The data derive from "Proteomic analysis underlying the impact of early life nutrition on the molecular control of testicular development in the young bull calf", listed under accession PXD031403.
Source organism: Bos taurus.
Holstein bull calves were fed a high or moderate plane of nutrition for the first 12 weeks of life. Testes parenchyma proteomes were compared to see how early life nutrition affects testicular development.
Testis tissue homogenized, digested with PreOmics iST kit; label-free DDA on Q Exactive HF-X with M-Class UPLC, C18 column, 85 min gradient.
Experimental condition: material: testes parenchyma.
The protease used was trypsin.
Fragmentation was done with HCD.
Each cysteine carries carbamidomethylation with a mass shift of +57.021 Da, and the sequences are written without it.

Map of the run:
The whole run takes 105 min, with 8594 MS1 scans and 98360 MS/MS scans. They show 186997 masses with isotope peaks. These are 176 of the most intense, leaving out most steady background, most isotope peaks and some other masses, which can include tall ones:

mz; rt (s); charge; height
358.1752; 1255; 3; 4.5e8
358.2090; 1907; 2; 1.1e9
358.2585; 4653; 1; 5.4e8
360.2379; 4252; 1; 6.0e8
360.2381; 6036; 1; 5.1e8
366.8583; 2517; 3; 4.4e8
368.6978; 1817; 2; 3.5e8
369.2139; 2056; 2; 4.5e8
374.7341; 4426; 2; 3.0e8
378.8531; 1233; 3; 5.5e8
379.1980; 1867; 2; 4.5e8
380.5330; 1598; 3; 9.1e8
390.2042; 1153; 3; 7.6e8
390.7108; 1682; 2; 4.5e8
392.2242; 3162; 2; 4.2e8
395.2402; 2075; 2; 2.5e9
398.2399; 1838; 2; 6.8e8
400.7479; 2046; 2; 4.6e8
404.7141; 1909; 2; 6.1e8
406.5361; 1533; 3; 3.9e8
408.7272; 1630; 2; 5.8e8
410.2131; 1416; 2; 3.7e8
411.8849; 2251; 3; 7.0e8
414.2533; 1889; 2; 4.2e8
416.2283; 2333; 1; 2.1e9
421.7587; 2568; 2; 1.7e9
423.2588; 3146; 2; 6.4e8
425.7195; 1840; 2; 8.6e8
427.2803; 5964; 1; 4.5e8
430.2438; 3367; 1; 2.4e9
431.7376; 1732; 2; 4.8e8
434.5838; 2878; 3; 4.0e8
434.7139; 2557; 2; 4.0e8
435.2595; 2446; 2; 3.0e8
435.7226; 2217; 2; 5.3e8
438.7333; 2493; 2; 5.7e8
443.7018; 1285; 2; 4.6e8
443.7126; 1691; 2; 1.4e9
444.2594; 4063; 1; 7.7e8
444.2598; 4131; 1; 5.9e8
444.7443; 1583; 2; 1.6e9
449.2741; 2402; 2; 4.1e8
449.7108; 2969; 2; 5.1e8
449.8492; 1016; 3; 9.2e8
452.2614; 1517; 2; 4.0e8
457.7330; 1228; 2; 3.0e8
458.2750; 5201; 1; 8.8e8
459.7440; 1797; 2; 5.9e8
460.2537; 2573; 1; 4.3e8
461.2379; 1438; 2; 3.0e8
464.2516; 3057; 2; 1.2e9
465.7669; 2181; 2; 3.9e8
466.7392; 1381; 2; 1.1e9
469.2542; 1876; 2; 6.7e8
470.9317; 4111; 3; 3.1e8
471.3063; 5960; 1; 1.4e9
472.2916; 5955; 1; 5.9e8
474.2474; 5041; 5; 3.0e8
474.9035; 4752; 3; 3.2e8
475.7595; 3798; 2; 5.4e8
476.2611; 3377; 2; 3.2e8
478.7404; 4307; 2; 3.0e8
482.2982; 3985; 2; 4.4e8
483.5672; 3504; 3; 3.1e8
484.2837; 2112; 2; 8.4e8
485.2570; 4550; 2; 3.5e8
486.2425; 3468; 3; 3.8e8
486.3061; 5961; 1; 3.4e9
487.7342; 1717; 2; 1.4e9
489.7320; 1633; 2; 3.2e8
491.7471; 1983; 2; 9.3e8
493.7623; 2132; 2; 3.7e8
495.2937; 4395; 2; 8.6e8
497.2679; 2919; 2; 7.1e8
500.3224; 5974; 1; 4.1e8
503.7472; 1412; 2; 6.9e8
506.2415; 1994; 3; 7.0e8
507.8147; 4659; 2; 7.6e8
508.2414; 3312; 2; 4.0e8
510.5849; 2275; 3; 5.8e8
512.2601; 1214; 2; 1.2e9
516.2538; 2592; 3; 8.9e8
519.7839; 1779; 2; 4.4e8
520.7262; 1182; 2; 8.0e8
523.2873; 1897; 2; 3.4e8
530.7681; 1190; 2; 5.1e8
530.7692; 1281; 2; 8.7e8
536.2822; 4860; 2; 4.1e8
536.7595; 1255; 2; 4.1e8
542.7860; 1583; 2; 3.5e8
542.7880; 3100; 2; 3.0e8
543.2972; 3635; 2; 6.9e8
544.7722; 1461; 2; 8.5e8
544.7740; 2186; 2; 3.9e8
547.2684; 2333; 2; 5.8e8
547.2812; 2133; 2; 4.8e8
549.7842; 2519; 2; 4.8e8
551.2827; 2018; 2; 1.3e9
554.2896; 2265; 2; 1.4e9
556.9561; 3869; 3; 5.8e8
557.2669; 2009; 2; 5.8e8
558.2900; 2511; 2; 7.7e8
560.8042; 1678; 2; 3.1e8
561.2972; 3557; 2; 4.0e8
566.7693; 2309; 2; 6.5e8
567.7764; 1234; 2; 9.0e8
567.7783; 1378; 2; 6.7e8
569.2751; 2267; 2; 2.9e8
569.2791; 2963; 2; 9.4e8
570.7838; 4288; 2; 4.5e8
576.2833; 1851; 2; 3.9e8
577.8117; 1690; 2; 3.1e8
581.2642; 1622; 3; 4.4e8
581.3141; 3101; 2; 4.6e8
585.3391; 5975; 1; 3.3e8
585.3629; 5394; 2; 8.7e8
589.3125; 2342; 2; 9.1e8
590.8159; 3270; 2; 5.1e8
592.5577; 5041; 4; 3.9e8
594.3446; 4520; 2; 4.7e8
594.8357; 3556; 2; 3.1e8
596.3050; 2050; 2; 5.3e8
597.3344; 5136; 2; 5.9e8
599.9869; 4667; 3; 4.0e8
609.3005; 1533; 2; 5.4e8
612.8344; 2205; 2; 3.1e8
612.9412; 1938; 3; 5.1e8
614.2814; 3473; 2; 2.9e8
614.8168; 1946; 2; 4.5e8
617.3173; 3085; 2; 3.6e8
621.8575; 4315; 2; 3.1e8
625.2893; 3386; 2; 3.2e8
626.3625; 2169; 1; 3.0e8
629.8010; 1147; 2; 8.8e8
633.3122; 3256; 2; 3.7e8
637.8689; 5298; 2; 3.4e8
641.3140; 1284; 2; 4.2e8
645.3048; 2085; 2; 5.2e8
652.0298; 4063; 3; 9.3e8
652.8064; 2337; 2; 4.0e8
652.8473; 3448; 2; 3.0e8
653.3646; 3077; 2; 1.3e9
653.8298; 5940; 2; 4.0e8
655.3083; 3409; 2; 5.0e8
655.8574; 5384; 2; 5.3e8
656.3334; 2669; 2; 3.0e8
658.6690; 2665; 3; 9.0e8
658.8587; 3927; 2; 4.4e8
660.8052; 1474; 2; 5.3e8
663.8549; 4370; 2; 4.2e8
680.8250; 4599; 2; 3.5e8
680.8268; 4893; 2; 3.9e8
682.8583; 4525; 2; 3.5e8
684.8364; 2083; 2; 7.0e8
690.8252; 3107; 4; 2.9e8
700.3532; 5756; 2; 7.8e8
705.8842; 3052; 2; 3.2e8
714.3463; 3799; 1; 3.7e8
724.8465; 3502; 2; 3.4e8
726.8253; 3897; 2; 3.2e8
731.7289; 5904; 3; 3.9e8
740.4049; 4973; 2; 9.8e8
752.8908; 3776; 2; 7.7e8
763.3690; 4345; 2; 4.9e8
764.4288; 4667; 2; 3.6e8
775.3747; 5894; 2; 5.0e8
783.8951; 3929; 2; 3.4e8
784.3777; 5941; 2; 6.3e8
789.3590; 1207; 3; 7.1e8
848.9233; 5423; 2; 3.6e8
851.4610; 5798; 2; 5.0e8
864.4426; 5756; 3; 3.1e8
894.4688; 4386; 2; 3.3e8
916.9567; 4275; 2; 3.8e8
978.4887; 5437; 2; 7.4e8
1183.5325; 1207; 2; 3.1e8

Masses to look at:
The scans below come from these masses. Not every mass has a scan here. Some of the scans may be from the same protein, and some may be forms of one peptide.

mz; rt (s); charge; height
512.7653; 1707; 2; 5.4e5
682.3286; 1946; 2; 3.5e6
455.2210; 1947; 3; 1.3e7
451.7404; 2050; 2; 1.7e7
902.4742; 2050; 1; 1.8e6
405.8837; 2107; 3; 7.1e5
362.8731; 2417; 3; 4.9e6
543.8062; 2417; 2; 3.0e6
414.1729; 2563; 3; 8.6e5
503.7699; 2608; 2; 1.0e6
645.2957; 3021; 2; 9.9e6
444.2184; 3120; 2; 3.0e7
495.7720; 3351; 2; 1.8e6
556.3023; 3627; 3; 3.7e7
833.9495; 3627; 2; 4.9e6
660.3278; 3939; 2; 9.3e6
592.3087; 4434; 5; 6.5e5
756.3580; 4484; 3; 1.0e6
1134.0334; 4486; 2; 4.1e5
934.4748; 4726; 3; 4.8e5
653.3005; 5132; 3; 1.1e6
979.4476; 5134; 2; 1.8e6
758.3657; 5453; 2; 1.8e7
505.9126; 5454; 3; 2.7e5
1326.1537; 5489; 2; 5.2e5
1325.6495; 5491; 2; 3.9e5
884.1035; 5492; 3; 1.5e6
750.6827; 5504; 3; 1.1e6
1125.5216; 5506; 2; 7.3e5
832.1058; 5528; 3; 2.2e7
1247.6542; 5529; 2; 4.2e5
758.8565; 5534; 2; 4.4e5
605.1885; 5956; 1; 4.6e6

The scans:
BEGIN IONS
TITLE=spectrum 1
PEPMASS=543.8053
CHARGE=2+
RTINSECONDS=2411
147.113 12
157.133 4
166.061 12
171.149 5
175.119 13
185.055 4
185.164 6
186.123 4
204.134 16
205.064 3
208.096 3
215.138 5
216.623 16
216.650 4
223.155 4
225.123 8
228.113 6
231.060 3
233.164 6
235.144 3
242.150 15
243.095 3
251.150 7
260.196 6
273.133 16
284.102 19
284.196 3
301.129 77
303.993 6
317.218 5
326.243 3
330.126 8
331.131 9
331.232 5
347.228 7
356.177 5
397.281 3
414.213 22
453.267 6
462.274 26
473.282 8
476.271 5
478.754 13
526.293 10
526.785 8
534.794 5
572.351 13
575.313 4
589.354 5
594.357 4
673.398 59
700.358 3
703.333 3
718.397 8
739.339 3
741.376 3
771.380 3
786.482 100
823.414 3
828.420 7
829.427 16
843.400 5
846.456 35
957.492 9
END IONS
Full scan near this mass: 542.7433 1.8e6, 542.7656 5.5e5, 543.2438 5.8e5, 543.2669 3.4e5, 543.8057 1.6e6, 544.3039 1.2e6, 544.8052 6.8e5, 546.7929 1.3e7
Best candidate: YHLTVAQVR 0.99
Protein: glutamate carboxypeptidase II (FOLH1, F1MUP1)
Peak identities: {"y1": 175.119, "internal-LT": 215.138, "internal-HL-CO": 223.155, "internal-HL": 251.150, "a2": 273.133, "b2": 301.129, "b3": 414.213, "y8-H2O^2": 453.267, "y8^2": 462.274, "y4": 473.282, "y5": 572.351, "y6": 673.398, "y7": 786.482}

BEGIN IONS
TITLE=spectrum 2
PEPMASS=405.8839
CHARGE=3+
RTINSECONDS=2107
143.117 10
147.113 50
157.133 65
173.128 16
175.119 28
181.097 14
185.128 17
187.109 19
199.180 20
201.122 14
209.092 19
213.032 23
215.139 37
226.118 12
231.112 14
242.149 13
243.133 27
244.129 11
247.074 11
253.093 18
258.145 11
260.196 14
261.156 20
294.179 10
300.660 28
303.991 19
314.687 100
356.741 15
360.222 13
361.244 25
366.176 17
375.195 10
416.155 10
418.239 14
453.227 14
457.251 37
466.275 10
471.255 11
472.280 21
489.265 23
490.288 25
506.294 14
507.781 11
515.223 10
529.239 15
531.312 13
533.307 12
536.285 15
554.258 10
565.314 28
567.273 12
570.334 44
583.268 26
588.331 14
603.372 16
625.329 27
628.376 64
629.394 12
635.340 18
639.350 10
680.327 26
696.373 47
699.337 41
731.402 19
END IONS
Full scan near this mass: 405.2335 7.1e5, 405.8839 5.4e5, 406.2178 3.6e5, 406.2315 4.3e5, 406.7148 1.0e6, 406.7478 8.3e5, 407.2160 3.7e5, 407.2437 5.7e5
Best candidate: IDHYVVEVNK 0.99
Protein: Rabenosyn, RAB effector (RBSN, A0A3Q1M1E0)
Peak identities: {"y1": 147.113, "a2": 201.122, "y2-NH3": 244.129, "y2": 261.156, "y3": 360.222, "b3": 366.176, "y4-H2O": 471.255, "y4": 489.265, "b4": 529.239, "y5": 588.331}

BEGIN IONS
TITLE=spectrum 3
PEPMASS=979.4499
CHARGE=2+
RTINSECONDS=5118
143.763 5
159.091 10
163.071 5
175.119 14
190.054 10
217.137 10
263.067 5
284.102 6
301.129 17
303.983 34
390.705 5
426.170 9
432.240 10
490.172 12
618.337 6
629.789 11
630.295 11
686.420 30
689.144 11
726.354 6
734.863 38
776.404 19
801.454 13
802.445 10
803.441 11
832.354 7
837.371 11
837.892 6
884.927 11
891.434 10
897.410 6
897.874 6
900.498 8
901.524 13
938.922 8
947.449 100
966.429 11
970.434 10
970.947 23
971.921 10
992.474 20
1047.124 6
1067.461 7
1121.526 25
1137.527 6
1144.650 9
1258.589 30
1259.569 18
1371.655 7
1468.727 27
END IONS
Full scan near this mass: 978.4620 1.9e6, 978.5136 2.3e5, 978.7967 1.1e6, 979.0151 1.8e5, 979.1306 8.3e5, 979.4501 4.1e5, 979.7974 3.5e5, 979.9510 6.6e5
Best candidate: (ac)-M(ox)WNPLHETDSASVAWR 0.99
Protein: glutamate carboxypeptidase II (FOLH1, F1MUP1)
Peak identities: {"imm. W": 159.091, "y1": 175.119, "b1": 190.054, "internal-WN": 301.129, "y3": 432.240, "b3": 490.172, "y5": 618.337, "y11^2": 629.789, "y11^2+i": 630.295, "y13-NH3^2": 726.354, "y13^2": 734.863, "y7": 776.404, "b6": 837.371, "y15^2": 884.927, "y8": 891.434, "precursor-CH4SO^2": 947.449, "b7": 966.429, "precursor-H2O^2": 970.434, "precursor-NH3^2": 970.947, "y9": 992.474, "b8": 1067.461, "y10": 1121.526, "y11": 1258.589, "y12": 1371.655, "y13": 1468.727}

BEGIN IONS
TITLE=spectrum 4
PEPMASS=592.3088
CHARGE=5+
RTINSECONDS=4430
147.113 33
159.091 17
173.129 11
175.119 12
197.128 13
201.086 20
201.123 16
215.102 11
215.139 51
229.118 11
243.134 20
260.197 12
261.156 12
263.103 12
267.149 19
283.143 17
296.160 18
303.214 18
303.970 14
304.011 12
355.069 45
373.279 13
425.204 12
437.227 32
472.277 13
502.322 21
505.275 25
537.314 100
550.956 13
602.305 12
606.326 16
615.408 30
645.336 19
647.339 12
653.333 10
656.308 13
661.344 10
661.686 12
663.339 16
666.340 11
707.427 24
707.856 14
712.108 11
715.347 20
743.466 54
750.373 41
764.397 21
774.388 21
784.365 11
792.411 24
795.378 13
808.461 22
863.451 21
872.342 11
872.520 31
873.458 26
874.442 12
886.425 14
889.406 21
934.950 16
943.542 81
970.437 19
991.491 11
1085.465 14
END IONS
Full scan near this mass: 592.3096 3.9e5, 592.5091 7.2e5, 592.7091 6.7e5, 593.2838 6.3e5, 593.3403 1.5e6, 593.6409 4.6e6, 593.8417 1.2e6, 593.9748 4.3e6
Best candidate: LPGHAGSINEVAFHPDEPIILSASSDKR 0.90
Protein: U5 small nuclear ribonucleoprotein 40 kDa protein (SNRNP40, Q2HJH6)
Peak identities: {"y1": 175.119, "b6^2": 267.149, "y2": 303.214, "y4": 505.275, "b7-H2O": 602.305, "y6-H2O": 645.336, "b13^2": 647.339, "y18^3": 661.344, "y6": 663.339, "y7": 750.373, "b15^2": 764.397, "y8": 863.451, "b17^2": 886.425, "b18^2": 934.950, "b19^2": 991.491}

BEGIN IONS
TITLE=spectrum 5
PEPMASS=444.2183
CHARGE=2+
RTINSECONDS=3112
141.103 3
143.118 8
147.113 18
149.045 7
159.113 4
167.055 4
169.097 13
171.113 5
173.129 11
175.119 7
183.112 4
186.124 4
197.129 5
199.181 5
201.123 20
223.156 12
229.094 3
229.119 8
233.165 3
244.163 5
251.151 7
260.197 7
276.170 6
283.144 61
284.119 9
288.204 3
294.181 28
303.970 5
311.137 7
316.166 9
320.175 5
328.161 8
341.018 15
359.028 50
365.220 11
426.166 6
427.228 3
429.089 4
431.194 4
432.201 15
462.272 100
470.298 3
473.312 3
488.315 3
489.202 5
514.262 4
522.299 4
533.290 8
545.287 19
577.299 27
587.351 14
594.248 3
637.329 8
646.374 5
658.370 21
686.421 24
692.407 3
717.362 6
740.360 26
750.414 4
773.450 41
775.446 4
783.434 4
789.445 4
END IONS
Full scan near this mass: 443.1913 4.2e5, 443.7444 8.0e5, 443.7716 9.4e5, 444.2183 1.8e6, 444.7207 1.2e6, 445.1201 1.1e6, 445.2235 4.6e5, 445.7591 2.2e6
Best candidate: FYDPAFK 0.99
Protein: glutamate carboxypeptidase II (FOLH1, F1MUP1)
Peak identities: {"y1": 147.113, "y2-H2O": 276.170, "a2": 283.144, "y2": 294.181, "b2": 311.137, "internal-PAF": 316.166, "y3": 365.220, "b3": 426.166, "internal-DPAF": 431.194, "y4": 462.272, "y5": 577.299, "y6": 740.360}

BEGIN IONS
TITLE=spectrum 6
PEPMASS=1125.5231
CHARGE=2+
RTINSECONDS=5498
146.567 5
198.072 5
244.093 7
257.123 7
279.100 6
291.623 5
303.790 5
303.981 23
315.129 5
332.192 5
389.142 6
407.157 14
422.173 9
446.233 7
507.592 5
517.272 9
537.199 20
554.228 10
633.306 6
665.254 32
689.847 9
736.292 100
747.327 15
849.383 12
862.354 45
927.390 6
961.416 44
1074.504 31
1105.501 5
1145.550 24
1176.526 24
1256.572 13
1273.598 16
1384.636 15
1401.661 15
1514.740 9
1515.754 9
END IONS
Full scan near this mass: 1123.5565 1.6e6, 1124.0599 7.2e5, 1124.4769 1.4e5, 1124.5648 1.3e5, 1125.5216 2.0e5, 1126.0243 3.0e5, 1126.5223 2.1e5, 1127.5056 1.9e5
Best candidate: (pyro)-QFYDQALQQAIVDDDANNAK 0.99
Protein: CD81 antigen (CD81, Q3ZCD0)
Peak identities: {"internal-DQ": 244.093, "internal-QQ": 257.123, "internal-DQA": 315.129, "y3": 332.192, "internal-YDQ": 407.157, "b3": 422.173, "y4": 446.233, "y5": 517.272, "b4": 537.199, "internal-FYDQ": 554.228, "b5": 665.254, "b6": 736.292, "y7": 747.327, "b7": 849.383, "y8": 862.354, "y9": 961.416, "y10": 1074.504, "b9": 1105.501, "y11": 1145.550, "b10": 1176.526, "y12-NH3": 1256.572, "y12": 1273.598, "y13-NH3": 1384.636, "y13": 1401.661, "y14": 1514.740, "y14+i": 1515.754}

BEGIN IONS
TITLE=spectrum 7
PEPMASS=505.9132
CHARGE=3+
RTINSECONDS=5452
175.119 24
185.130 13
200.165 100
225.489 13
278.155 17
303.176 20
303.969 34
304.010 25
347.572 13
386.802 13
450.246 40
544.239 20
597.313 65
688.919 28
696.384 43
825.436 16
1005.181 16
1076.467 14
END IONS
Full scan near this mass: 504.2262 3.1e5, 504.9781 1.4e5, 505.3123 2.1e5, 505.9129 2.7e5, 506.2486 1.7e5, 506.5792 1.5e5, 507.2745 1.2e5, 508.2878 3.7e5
Best candidate: LGSGNDFEVFFQR 0.99
Protein: glutamate carboxypeptidase II (FOLH1, F1MUP1)
Peak identities: {"y1": 175.119, "y2": 303.176, "y3": 450.246, "b6": 544.239, "y4": 597.313, "y5": 696.384, "y6": 825.436}

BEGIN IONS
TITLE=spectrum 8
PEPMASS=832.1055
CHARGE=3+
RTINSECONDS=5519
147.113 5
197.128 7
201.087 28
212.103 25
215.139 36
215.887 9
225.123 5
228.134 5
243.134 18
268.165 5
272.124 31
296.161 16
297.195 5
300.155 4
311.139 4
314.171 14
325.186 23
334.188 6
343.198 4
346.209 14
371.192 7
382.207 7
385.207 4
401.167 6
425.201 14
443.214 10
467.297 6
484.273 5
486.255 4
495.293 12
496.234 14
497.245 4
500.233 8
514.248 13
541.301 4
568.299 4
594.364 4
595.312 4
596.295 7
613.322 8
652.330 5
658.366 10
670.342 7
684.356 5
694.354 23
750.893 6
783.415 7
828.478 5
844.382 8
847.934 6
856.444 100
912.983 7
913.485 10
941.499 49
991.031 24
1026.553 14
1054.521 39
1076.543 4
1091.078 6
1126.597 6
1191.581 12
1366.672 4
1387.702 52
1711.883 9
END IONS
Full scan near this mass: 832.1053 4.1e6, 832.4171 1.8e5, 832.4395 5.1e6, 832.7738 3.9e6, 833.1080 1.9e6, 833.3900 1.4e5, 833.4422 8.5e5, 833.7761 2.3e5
Best candidate: EIAEAVGLPNIPVHPIGYYDAQK 0.99
Protein: glutamate carboxypeptidase II (FOLH1, F1MUP1)
Peak identities: {"y1": 147.113, "internal-PV": 197.128, "internal-AE": 201.087, "internal-PN": 212.103, "a2": 215.139, "b2-H2O": 225.123, "internal-NI": 228.134, "b2": 243.134, "internal-GLP": 268.165, "internal-AEA": 272.124, "b3-H2O": 296.161, "internal-EAV": 300.155, "b3": 314.171, "internal-LPN": 325.186, "internal-PVH": 334.188, "y3": 346.209, "internal-AEAV": 371.192, "internal-GLPN": 382.207, "internal-IAEA": 385.207, "b4-H2O": 425.201, "b4": 443.214, "a5": 486.255, "b5": 514.248, "b6-H2O": 595.312, "y10^2": 596.295, "b6": 613.322, "b7-H2O": 652.330, "internal-PNIPVH": 658.366, "b7": 670.342, "y12^2": 694.354, "y13^2": 750.893, "y7": 844.382, "y15-NH3^2": 847.934, "y15^2": 856.444, "y16^2": 912.983, "y16^2+i": 913.485, "y17^2": 941.499, "y18^2": 991.031, "y19^2": 1026.553, "y9": 1054.521, "y20^2": 1091.078, "y21^2": 1126.597, "y10": 1191.581, "y12": 1387.702, "y15": 1711.883}

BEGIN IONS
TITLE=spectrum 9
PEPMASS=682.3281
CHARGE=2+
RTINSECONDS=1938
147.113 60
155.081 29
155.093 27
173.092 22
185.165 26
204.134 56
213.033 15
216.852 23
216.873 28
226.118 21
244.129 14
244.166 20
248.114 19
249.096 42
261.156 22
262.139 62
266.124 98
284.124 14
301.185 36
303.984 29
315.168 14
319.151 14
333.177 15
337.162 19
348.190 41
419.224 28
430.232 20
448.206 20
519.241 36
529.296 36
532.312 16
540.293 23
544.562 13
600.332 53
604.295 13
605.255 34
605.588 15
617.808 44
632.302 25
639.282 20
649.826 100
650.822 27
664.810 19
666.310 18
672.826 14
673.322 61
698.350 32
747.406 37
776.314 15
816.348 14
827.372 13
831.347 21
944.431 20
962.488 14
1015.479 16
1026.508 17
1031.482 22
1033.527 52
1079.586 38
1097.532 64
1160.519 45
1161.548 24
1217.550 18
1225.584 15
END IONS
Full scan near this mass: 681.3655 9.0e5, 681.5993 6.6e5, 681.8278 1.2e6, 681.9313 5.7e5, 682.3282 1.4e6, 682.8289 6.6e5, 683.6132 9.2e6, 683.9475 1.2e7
Best candidate: HQAFM(ox)AELASNK at M+1 0.90
Protein: Spectrin beta chain (SPTBN1, A0A3Q1MXU7)
Peak identities: {"y1": 147.113, "y2-NH3": 244.129, "b2-H2O": 248.114, "b2-NH3": 249.096, "y2": 261.156, "b2": 266.124, "b3-H2O": 319.151, "b3": 337.162, "y3": 348.190, "y4": 419.224, "y5": 532.312, "y11-H2O^2": 604.295, "precursor-CH4SO^2": 649.826, "precursor-H2O^2": 672.826, "precursor-NH3^2": 673.322, "b7": 831.347, "b8": 944.431, "b9": 1015.479, "y9": 1026.508, "y10-CH4SO": 1033.527, "y10": 1097.532, "y11": 1225.584}

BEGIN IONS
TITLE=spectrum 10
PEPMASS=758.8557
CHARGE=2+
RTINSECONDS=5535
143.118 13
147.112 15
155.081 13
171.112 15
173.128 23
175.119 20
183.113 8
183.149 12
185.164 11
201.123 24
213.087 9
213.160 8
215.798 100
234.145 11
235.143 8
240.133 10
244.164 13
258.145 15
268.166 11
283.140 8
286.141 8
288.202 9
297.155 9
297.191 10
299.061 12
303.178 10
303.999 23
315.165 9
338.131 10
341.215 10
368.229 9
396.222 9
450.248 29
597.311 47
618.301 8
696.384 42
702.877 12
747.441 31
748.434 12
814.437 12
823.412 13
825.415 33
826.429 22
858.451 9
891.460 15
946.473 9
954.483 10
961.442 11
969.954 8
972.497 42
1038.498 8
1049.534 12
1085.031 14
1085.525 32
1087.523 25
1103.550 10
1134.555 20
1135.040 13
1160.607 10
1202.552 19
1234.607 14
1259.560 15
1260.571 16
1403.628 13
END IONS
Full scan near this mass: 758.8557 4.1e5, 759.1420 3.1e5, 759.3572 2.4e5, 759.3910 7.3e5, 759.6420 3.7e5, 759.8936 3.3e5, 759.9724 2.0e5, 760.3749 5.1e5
Against scan 7, the neutral mass is about 0.98 Da heavier. Shared peaks include that scan's y1, y2, y3, y4 and y5.
Best candidate: LGSGN(deam)DFEVFFQR 0.99
Protein: glutamate carboxypeptidase II (FOLH1, F1MUP1)
Peak identities: {"a2": 143.118, "b2": 171.112, "y1": 175.119, "b3-H2O": 240.133, "b3": 258.145, "b4-H2O": 297.155, "y2": 303.178, "b4": 315.165, "y3": 450.248, "y4": 597.311, "y5": 696.384, "y6": 825.415, "y7-H2O": 954.483, "y7": 972.497, "y8": 1087.523, "y9": 1202.552, "y10": 1259.560, "y10+i": 1260.571, "y12": 1403.628}

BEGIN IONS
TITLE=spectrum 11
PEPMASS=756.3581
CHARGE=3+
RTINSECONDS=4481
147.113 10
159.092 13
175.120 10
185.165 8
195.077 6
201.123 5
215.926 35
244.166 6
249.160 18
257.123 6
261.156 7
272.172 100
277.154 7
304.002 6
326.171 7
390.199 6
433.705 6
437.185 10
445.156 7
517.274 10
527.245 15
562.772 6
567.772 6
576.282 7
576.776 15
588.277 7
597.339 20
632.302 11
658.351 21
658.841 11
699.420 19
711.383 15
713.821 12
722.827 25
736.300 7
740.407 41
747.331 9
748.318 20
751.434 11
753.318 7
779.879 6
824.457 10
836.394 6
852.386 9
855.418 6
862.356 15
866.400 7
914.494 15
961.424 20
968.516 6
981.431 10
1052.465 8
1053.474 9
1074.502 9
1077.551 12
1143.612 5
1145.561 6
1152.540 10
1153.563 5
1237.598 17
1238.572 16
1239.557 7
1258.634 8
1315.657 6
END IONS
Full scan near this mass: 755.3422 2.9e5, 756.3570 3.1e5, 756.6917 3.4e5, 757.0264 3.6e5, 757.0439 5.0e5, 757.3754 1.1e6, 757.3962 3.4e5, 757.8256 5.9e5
Compared with scan 6, this peptide measures about 17.02 Da heavier. The peaks in common include that scan's y5, y7, y8, y9, y10 and y11. Moved by the same mass: that scan's b6 to 753.318, b7 to 866.400.
Best candidate: QFYDQALQQAIVDDDANNAK 0.90
Protein: CD81 antigen (CD81, Q3ZCD0)
Peak identities: {"y1": 147.113, "y2-NH3": 201.123, "y5": 517.274, "y6": 632.302, "b6-NH3": 736.300, "y7": 747.331, "b6": 753.318, "y8": 862.356, "b7": 866.400, "y9": 961.424, "y10": 1074.502, "y11": 1145.561}

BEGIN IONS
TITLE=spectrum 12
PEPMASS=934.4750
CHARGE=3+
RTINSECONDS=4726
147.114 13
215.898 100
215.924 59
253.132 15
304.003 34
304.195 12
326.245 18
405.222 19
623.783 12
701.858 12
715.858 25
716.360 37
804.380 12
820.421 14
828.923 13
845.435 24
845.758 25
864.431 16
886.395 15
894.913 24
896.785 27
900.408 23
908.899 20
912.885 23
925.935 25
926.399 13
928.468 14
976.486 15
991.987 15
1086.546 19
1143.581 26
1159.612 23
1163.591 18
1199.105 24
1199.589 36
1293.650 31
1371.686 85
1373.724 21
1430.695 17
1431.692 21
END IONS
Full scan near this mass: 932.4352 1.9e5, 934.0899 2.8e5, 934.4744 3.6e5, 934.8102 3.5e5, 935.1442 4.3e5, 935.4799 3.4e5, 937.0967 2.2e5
Best candidate: LPGHAGSINEVAFHPDEPIILSASSDK 0.90
Protein: U5 small nuclear ribonucleoprotein 40 kDa protein (SNRNP40, Q2HJH6)
Peak identities: {"y1": 147.114, "b4": 405.222, "b14^2": 715.858, "b14^2+i": 716.360, "y8": 820.421, "b18-H2O^2": 925.935, "precursor-H2O^3": 928.468, "b10": 976.486, "y11": 1159.612, "y22^2": 1163.591, "y23^2": 1199.105, "b13": 1293.650, "y13": 1371.686, "b14": 1430.695, "b14+i": 1431.692}

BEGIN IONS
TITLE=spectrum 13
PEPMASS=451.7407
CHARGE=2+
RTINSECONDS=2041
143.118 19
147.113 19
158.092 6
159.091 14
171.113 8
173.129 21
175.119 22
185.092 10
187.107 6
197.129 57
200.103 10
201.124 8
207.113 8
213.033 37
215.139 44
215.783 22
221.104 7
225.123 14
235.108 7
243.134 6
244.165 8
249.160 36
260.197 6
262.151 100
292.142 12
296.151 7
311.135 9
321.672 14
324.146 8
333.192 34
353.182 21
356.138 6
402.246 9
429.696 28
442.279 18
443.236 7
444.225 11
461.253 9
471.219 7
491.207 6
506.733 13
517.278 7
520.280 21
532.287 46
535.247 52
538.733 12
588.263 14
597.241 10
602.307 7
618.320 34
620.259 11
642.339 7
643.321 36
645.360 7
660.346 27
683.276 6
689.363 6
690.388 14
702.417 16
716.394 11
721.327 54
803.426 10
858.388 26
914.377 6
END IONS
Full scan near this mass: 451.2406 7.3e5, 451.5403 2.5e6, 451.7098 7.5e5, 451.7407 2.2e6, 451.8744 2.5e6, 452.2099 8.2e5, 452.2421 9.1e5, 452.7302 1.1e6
Best candidate: EIQAQWK 0.99
Protein: glutamate carboxypeptidase II (FOLH1, F1MUP1)
Peak identities: {"y1": 147.113, "imm. W": 159.091, "a2": 215.139, "b2-H2O": 225.123, "b2": 243.134, "y2": 333.192, "b3-H2O": 353.182, "y3-NH3": 444.225, "y3": 461.253, "y4": 532.287, "y5-NH3": 643.321, "y5": 660.346}

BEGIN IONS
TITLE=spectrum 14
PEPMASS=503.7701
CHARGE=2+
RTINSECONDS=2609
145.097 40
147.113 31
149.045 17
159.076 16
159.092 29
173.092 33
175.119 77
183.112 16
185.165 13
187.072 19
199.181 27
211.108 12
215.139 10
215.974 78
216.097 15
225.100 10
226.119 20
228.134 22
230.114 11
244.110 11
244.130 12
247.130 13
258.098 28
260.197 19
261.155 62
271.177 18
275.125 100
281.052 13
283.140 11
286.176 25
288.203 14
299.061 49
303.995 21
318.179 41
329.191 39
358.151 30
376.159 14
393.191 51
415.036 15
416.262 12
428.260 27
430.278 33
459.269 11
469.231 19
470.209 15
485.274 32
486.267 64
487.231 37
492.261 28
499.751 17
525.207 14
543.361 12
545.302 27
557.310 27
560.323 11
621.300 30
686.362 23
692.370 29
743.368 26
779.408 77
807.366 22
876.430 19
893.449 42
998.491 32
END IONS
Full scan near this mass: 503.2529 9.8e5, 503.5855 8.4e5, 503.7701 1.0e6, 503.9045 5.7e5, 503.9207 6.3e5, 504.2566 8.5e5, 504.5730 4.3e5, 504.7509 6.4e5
Best candidate: INSFEQIR 0.99
Protein: UDP-N-acetylglucosamine transferase subunit ALG14 (ALG14, A0A3Q1MW72)
Peak identities: {"y1": 175.119, "b2-NH3": 211.108, "b2": 228.134, "y2-NH3": 271.177, "y2": 288.203, "y3": 416.262, "y4": 545.302, "y5": 692.370, "y6": 779.408, "y7": 893.449}

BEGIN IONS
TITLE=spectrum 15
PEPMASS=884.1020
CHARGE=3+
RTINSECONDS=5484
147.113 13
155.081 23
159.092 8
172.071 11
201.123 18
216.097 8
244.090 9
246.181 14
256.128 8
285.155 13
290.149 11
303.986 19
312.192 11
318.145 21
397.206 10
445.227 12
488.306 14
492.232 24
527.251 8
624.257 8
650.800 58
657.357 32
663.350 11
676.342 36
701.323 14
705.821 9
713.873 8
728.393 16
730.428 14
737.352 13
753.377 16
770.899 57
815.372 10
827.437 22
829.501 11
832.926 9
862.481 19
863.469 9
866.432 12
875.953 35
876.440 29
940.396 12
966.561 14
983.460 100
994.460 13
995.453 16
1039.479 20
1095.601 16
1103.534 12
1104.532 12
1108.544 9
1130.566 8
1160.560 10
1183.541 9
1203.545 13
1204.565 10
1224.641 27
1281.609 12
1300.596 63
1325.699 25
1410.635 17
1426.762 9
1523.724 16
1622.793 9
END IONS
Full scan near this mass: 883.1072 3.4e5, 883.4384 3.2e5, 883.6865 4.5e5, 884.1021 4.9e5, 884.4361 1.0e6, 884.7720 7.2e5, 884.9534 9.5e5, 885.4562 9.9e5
Best candidate: GNILNLNGAGDPLTPGYPANEYAYR 0.90
Protein: glutamate carboxypeptidase II (FOLH1, F1MUP1)
Peak identities: {"b2": 172.071, "internal-AGD": 244.090, "internal-TPG": 256.128, "b3": 285.155, "internal-PLT": 312.192, "internal-PGY": 318.145, "y8^2": 492.232, "y11^2": 650.800, "y5": 701.323, "y6": 815.372, "y8": 983.460, "y10": 1203.545, "y11": 1300.596}
Likely interfering peptide: DINTTEEHVLEEIVK [z=2] - y1 147.113, y2 246.181, y4 488.306, y7 829.501, b8 940.396, y8 966.561, y9 1095.601, y10 1224.641, y11 1325.699, b12 1410.635, b13 1523.724, b14 1622.793

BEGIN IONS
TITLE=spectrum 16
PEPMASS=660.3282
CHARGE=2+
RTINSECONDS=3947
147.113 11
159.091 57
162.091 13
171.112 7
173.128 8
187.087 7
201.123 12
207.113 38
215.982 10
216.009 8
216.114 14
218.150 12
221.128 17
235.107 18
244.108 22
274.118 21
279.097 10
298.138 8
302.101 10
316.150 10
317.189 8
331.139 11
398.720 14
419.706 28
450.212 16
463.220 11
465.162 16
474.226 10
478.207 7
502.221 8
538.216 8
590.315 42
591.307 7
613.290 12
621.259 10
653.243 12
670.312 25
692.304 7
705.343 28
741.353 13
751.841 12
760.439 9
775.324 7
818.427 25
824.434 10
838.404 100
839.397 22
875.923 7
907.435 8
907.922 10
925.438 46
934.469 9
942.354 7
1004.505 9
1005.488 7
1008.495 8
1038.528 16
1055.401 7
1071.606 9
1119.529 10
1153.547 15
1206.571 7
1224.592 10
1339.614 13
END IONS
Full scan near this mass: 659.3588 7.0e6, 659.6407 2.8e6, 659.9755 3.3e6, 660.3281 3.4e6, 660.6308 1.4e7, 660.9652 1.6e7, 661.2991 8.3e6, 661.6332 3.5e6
Best candidate: SDLASRATNGEAK 0.30
Protein: Rabenosyn, RAB effector (RBSN, A0A3Q1M1E0), if the peptide is right
Peak identities: {"y1": 147.113, "y2-NH3": 201.123, "y2": 218.150, "b3-H2O": 298.138, "b3": 316.150, "b9-NH3^2": 450.212, "b6-NH3": 613.290, "y10": 1004.505}

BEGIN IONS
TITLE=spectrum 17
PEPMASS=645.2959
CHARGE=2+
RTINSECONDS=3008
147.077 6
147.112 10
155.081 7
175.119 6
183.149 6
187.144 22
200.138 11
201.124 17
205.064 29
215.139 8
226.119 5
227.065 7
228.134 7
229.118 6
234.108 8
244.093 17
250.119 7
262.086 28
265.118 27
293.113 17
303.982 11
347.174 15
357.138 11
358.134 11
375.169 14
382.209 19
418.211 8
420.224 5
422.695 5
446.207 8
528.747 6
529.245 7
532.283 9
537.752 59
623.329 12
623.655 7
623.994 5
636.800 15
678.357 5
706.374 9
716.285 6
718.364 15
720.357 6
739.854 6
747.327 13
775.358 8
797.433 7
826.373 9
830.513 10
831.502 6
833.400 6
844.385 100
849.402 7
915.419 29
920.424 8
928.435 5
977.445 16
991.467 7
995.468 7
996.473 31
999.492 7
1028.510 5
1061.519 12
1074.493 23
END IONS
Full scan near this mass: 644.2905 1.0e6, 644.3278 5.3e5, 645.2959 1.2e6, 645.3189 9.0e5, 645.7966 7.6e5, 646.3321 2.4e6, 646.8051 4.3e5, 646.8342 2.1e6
Best candidate: M(ox)GGLAPPDDSWK 0.99
Protein: glutamate carboxypeptidase II (FOLH1, F1MUP1)
Peak identities: {"y1": 147.112, "b2": 205.064, "internal-GGL": 228.134, "b3": 262.086, "a4": 347.174, "b4": 375.169, "b5-CH4SO": 382.209, "a5": 418.211, "y3": 420.224, "y7^2": 422.695, "b5": 446.207, "y6": 747.327, "y7-H2O": 826.373, "y7": 844.385, "y8": 915.419, "y9": 1028.510}
Likely interfering peptide: TLPGSDWTANAR [z=2] - y1 175.119, b2 215.139, y5 532.283, y6 718.364, y8 920.424, y9 977.445, y10 1074.493

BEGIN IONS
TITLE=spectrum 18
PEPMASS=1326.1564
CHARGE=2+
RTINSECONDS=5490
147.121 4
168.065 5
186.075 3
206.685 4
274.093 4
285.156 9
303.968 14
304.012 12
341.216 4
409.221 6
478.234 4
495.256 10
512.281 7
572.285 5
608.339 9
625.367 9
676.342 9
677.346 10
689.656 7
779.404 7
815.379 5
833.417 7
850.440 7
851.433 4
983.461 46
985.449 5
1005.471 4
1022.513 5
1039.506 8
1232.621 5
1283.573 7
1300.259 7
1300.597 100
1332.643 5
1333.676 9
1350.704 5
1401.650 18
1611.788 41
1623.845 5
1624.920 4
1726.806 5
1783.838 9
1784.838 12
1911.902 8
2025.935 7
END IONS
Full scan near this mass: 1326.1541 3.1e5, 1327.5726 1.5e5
Best candidate: GNILNLNGAGDPLTPGYPANEYAYR at M+1 0.99
Protein: glutamate carboxypeptidase II (FOLH1, F1MUP1)
Peak identities: {"b3": 285.156, "y3": 409.221, "b5-NH3": 495.256, "b5": 512.281, "y4": 572.285, "b6-NH3": 608.339, "b6": 625.367, "b8-NH3": 779.404, "y6": 815.379, "b9-NH3": 850.440, "y8": 983.461, "b13-NH3": 1232.621, "y11-NH3": 1283.573, "y11": 1300.597, "b14-NH3": 1333.676, "b14": 1350.704, "y12": 1401.650, "y14": 1611.788, "y15": 1726.806, "y16": 1783.838, "y16+i": 1784.838, "y18": 1911.902, "y19": 2025.935}

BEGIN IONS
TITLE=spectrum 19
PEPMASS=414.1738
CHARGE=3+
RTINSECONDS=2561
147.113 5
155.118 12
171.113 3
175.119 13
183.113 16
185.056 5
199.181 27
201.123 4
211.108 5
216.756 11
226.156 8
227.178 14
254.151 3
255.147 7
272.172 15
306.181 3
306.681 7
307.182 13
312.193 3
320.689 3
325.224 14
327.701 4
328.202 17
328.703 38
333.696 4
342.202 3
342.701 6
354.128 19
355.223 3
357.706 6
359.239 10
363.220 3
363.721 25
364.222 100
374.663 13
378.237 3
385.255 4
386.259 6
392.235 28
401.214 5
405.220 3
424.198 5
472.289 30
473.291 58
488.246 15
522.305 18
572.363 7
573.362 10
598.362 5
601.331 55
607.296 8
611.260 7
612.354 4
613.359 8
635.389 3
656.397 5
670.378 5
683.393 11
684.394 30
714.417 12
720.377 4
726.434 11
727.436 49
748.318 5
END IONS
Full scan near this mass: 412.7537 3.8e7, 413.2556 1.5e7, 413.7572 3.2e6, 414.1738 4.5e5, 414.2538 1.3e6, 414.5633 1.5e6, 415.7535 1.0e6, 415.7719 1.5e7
Best candidate: DDYVHEFCR 0.90
Protein: NEDD8-activating enzyme E1 regulatory subunit (NAE1, E1B8X4)
Peak identities: {"y1": 175.119, "y5^2": 374.663, "y6^2": 424.198, "y4": 611.260, "y5": 748.318}

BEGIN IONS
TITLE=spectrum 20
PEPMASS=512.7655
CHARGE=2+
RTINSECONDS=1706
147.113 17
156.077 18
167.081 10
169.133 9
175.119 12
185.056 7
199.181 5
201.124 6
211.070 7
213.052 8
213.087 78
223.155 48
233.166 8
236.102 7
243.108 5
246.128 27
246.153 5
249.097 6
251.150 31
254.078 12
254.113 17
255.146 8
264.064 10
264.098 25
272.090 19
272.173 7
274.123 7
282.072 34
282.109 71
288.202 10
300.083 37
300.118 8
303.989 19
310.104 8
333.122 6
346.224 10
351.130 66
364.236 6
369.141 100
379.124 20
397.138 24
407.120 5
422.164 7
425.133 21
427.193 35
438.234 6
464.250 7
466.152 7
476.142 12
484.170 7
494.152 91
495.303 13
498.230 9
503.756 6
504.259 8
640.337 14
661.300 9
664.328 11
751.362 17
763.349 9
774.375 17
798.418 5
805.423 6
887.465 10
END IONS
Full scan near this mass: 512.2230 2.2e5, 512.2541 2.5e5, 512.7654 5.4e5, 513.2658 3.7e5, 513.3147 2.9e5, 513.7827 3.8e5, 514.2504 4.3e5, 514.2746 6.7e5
Best candidate: HIIYAPSSH 0.99
Protein: glutamate carboxypeptidase II (FOLH1, F1MUP1)
Peak identities: {"y1": 156.077, "a2": 223.155, "y2": 243.108, "b2": 251.150, "b4-H2O^2": 255.146, "b3-H2O": 346.224, "b3": 364.236, "y4": 427.193, "y5": 498.230, "precursor-H2O^2": 503.756, "precursor-NH3^2": 504.259, "y6": 661.300, "y7": 774.375, "y8": 887.465}

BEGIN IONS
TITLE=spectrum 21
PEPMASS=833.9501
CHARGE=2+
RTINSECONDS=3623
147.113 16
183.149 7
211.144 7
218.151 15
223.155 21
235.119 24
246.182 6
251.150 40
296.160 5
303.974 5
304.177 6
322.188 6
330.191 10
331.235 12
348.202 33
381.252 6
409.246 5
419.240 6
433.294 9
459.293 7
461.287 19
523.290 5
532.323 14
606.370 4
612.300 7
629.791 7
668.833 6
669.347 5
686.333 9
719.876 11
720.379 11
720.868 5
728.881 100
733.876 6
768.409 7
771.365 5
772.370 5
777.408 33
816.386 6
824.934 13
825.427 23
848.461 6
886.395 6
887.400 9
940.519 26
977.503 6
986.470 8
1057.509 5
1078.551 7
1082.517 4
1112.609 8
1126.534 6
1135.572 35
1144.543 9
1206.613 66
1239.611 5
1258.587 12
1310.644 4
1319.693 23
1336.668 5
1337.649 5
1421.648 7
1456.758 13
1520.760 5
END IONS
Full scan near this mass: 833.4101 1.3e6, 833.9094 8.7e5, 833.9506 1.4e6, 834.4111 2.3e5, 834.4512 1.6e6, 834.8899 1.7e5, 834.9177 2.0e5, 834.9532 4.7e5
Best candidate: IPHLAGTEQNFQLAK 0.99
Protein: glutamate carboxypeptidase II (FOLH1, F1MUP1)
Peak identities: {"y1": 147.113, "a2": 183.149, "b2": 211.144, "y2": 218.151, "internal-HL-CO": 223.155, "internal-PH": 235.119, "internal-HL": 251.150, "internal-HLA": 322.188, "b3-H2O": 330.191, "y3": 331.235, "b3": 348.202, "internal-PHLA": 419.240, "a4": 433.294, "y4": 459.293, "b4": 461.287, "b5": 532.323, "y5": 606.370, "b12^2": 668.833, "y13-H2O^2": 719.876, "y13-H2O^2+i": 720.379, "y13^2": 728.881, "y14-H2O^2": 768.409, "y14^2": 777.408, "precursor-H2O^2": 824.934, "precursor-NH3^2": 825.427, "y7": 848.461, "y8": 977.503, "y9": 1078.551, "y10": 1135.572, "y11": 1206.613, "y12": 1319.693, "b12": 1336.668, "y13": 1456.758}

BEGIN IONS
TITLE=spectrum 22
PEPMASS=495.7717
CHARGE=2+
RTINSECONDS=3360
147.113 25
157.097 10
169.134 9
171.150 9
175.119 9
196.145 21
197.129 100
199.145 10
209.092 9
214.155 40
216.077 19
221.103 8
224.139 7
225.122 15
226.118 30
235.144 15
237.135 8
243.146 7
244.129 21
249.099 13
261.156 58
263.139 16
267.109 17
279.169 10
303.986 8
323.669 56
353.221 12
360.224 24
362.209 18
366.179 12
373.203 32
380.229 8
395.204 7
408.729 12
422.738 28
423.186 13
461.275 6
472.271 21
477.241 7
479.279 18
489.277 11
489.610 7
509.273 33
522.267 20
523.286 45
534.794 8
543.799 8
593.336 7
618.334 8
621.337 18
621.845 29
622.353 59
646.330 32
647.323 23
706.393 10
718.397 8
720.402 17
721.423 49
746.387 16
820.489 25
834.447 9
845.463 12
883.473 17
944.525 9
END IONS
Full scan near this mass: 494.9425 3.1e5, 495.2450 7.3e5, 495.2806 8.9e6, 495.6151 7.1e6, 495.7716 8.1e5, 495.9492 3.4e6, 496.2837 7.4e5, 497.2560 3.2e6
Best candidate: GVQGDFLVR 0.90
Protein: Cytoplasmic protein (NCK2, A6H720)
Peak identities: {"b2": 157.097, "y1": 175.119, "y7-H2O^2": 408.729, "y6": 706.393, "y7": 834.447}
Likely interfering peptide: QIGVEHVVVYVNK [z=3] - y1 147.113, y2 261.156, y3 360.224, y4 523.286, y5 622.353, y6 721.423, y7 820.489

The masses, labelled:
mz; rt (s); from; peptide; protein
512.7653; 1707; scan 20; HIIYAPSSH; FOLH1
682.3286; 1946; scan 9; HQAFM(ox)AELASNK at M+1; SPTBN1
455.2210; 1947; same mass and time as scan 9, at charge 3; HQAFM(ox)AELASNK at M+1; SPTBN1
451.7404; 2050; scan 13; EIQAQWK; FOLH1
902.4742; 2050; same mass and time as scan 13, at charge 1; EIQAQWK; FOLH1
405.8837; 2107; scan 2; IDHYVVEVNK; RBSN
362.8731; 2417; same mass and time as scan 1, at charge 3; YHLTVAQVR; FOLH1
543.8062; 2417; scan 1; YHLTVAQVR; FOLH1
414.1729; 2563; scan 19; DDYVHEFCR; NAE1
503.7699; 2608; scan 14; INSFEQIR; ALG14
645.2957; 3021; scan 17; M(ox)GGLAPPDDSWK; FOLH1
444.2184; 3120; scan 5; FYDPAFK; FOLH1
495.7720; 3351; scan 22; GVQGDFLVR; NCK2
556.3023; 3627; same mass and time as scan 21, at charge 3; IPHLAGTEQNFQLAK; FOLH1
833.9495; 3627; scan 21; IPHLAGTEQNFQLAK; FOLH1
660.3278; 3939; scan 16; SDLASRATNGEAK (only a guess); RBSN, if the peptide is right
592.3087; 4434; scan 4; LPGHAGSINEVAFHPDEPIILSASSDKR; SNRNP40
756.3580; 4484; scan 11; QFYDQALQQAIVDDDANNAK; CD81
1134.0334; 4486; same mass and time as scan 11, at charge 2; QFYDQALQQAIVDDDANNAK; CD81
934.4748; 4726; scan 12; LPGHAGSINEVAFHPDEPIILSASSDK; SNRNP40
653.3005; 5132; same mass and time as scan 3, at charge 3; (ac)-M(ox)WNPLHETDSASVAWR; FOLH1
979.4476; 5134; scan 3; (ac)-M(ox)WNPLHETDSASVAWR; FOLH1
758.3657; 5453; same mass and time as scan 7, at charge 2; LGSGNDFEVFFQR; FOLH1
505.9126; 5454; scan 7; LGSGNDFEVFFQR; FOLH1
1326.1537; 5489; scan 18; GNILNLNGAGDPLTPGYPANEYAYR at M+1; FOLH1
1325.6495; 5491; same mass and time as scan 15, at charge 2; GNILNLNGAGDPLTPGYPANEYAYR; FOLH1
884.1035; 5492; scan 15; GNILNLNGAGDPLTPGYPANEYAYR; FOLH1
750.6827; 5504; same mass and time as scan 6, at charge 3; (pyro)-QFYDQALQQAIVDDDANNAK; CD81
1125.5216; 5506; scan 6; (pyro)-QFYDQALQQAIVDDDANNAK; CD81
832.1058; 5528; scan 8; EIAEAVGLPNIPVHPIGYYDAQK; FOLH1
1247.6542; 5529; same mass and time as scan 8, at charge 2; EIAEAVGLPNIPVHPIGYYDAQK; FOLH1
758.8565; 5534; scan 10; LGSGN(deam)DFEVFFQR; FOLH1
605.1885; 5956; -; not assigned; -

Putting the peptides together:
- Scans 1, 3, 5, 7, 8, 10, 13, 15, 17, 18, 20 and 21: 10 peptides of glutamate carboxypeptidase II (FOLH1, F1MUP1). These scans cover residues 1-16, 80-101, 260-284, 286-308, 313-324, 519-531, 569-584 and 693-701 of its 754 residues.
- Scans 4 and 12: 2 peptides of U5 small nuclear ribonucleoprotein 40 kDa protein (SNRNP40, Q2HJH6). These scans cover residues 324-351 of its 358 residues.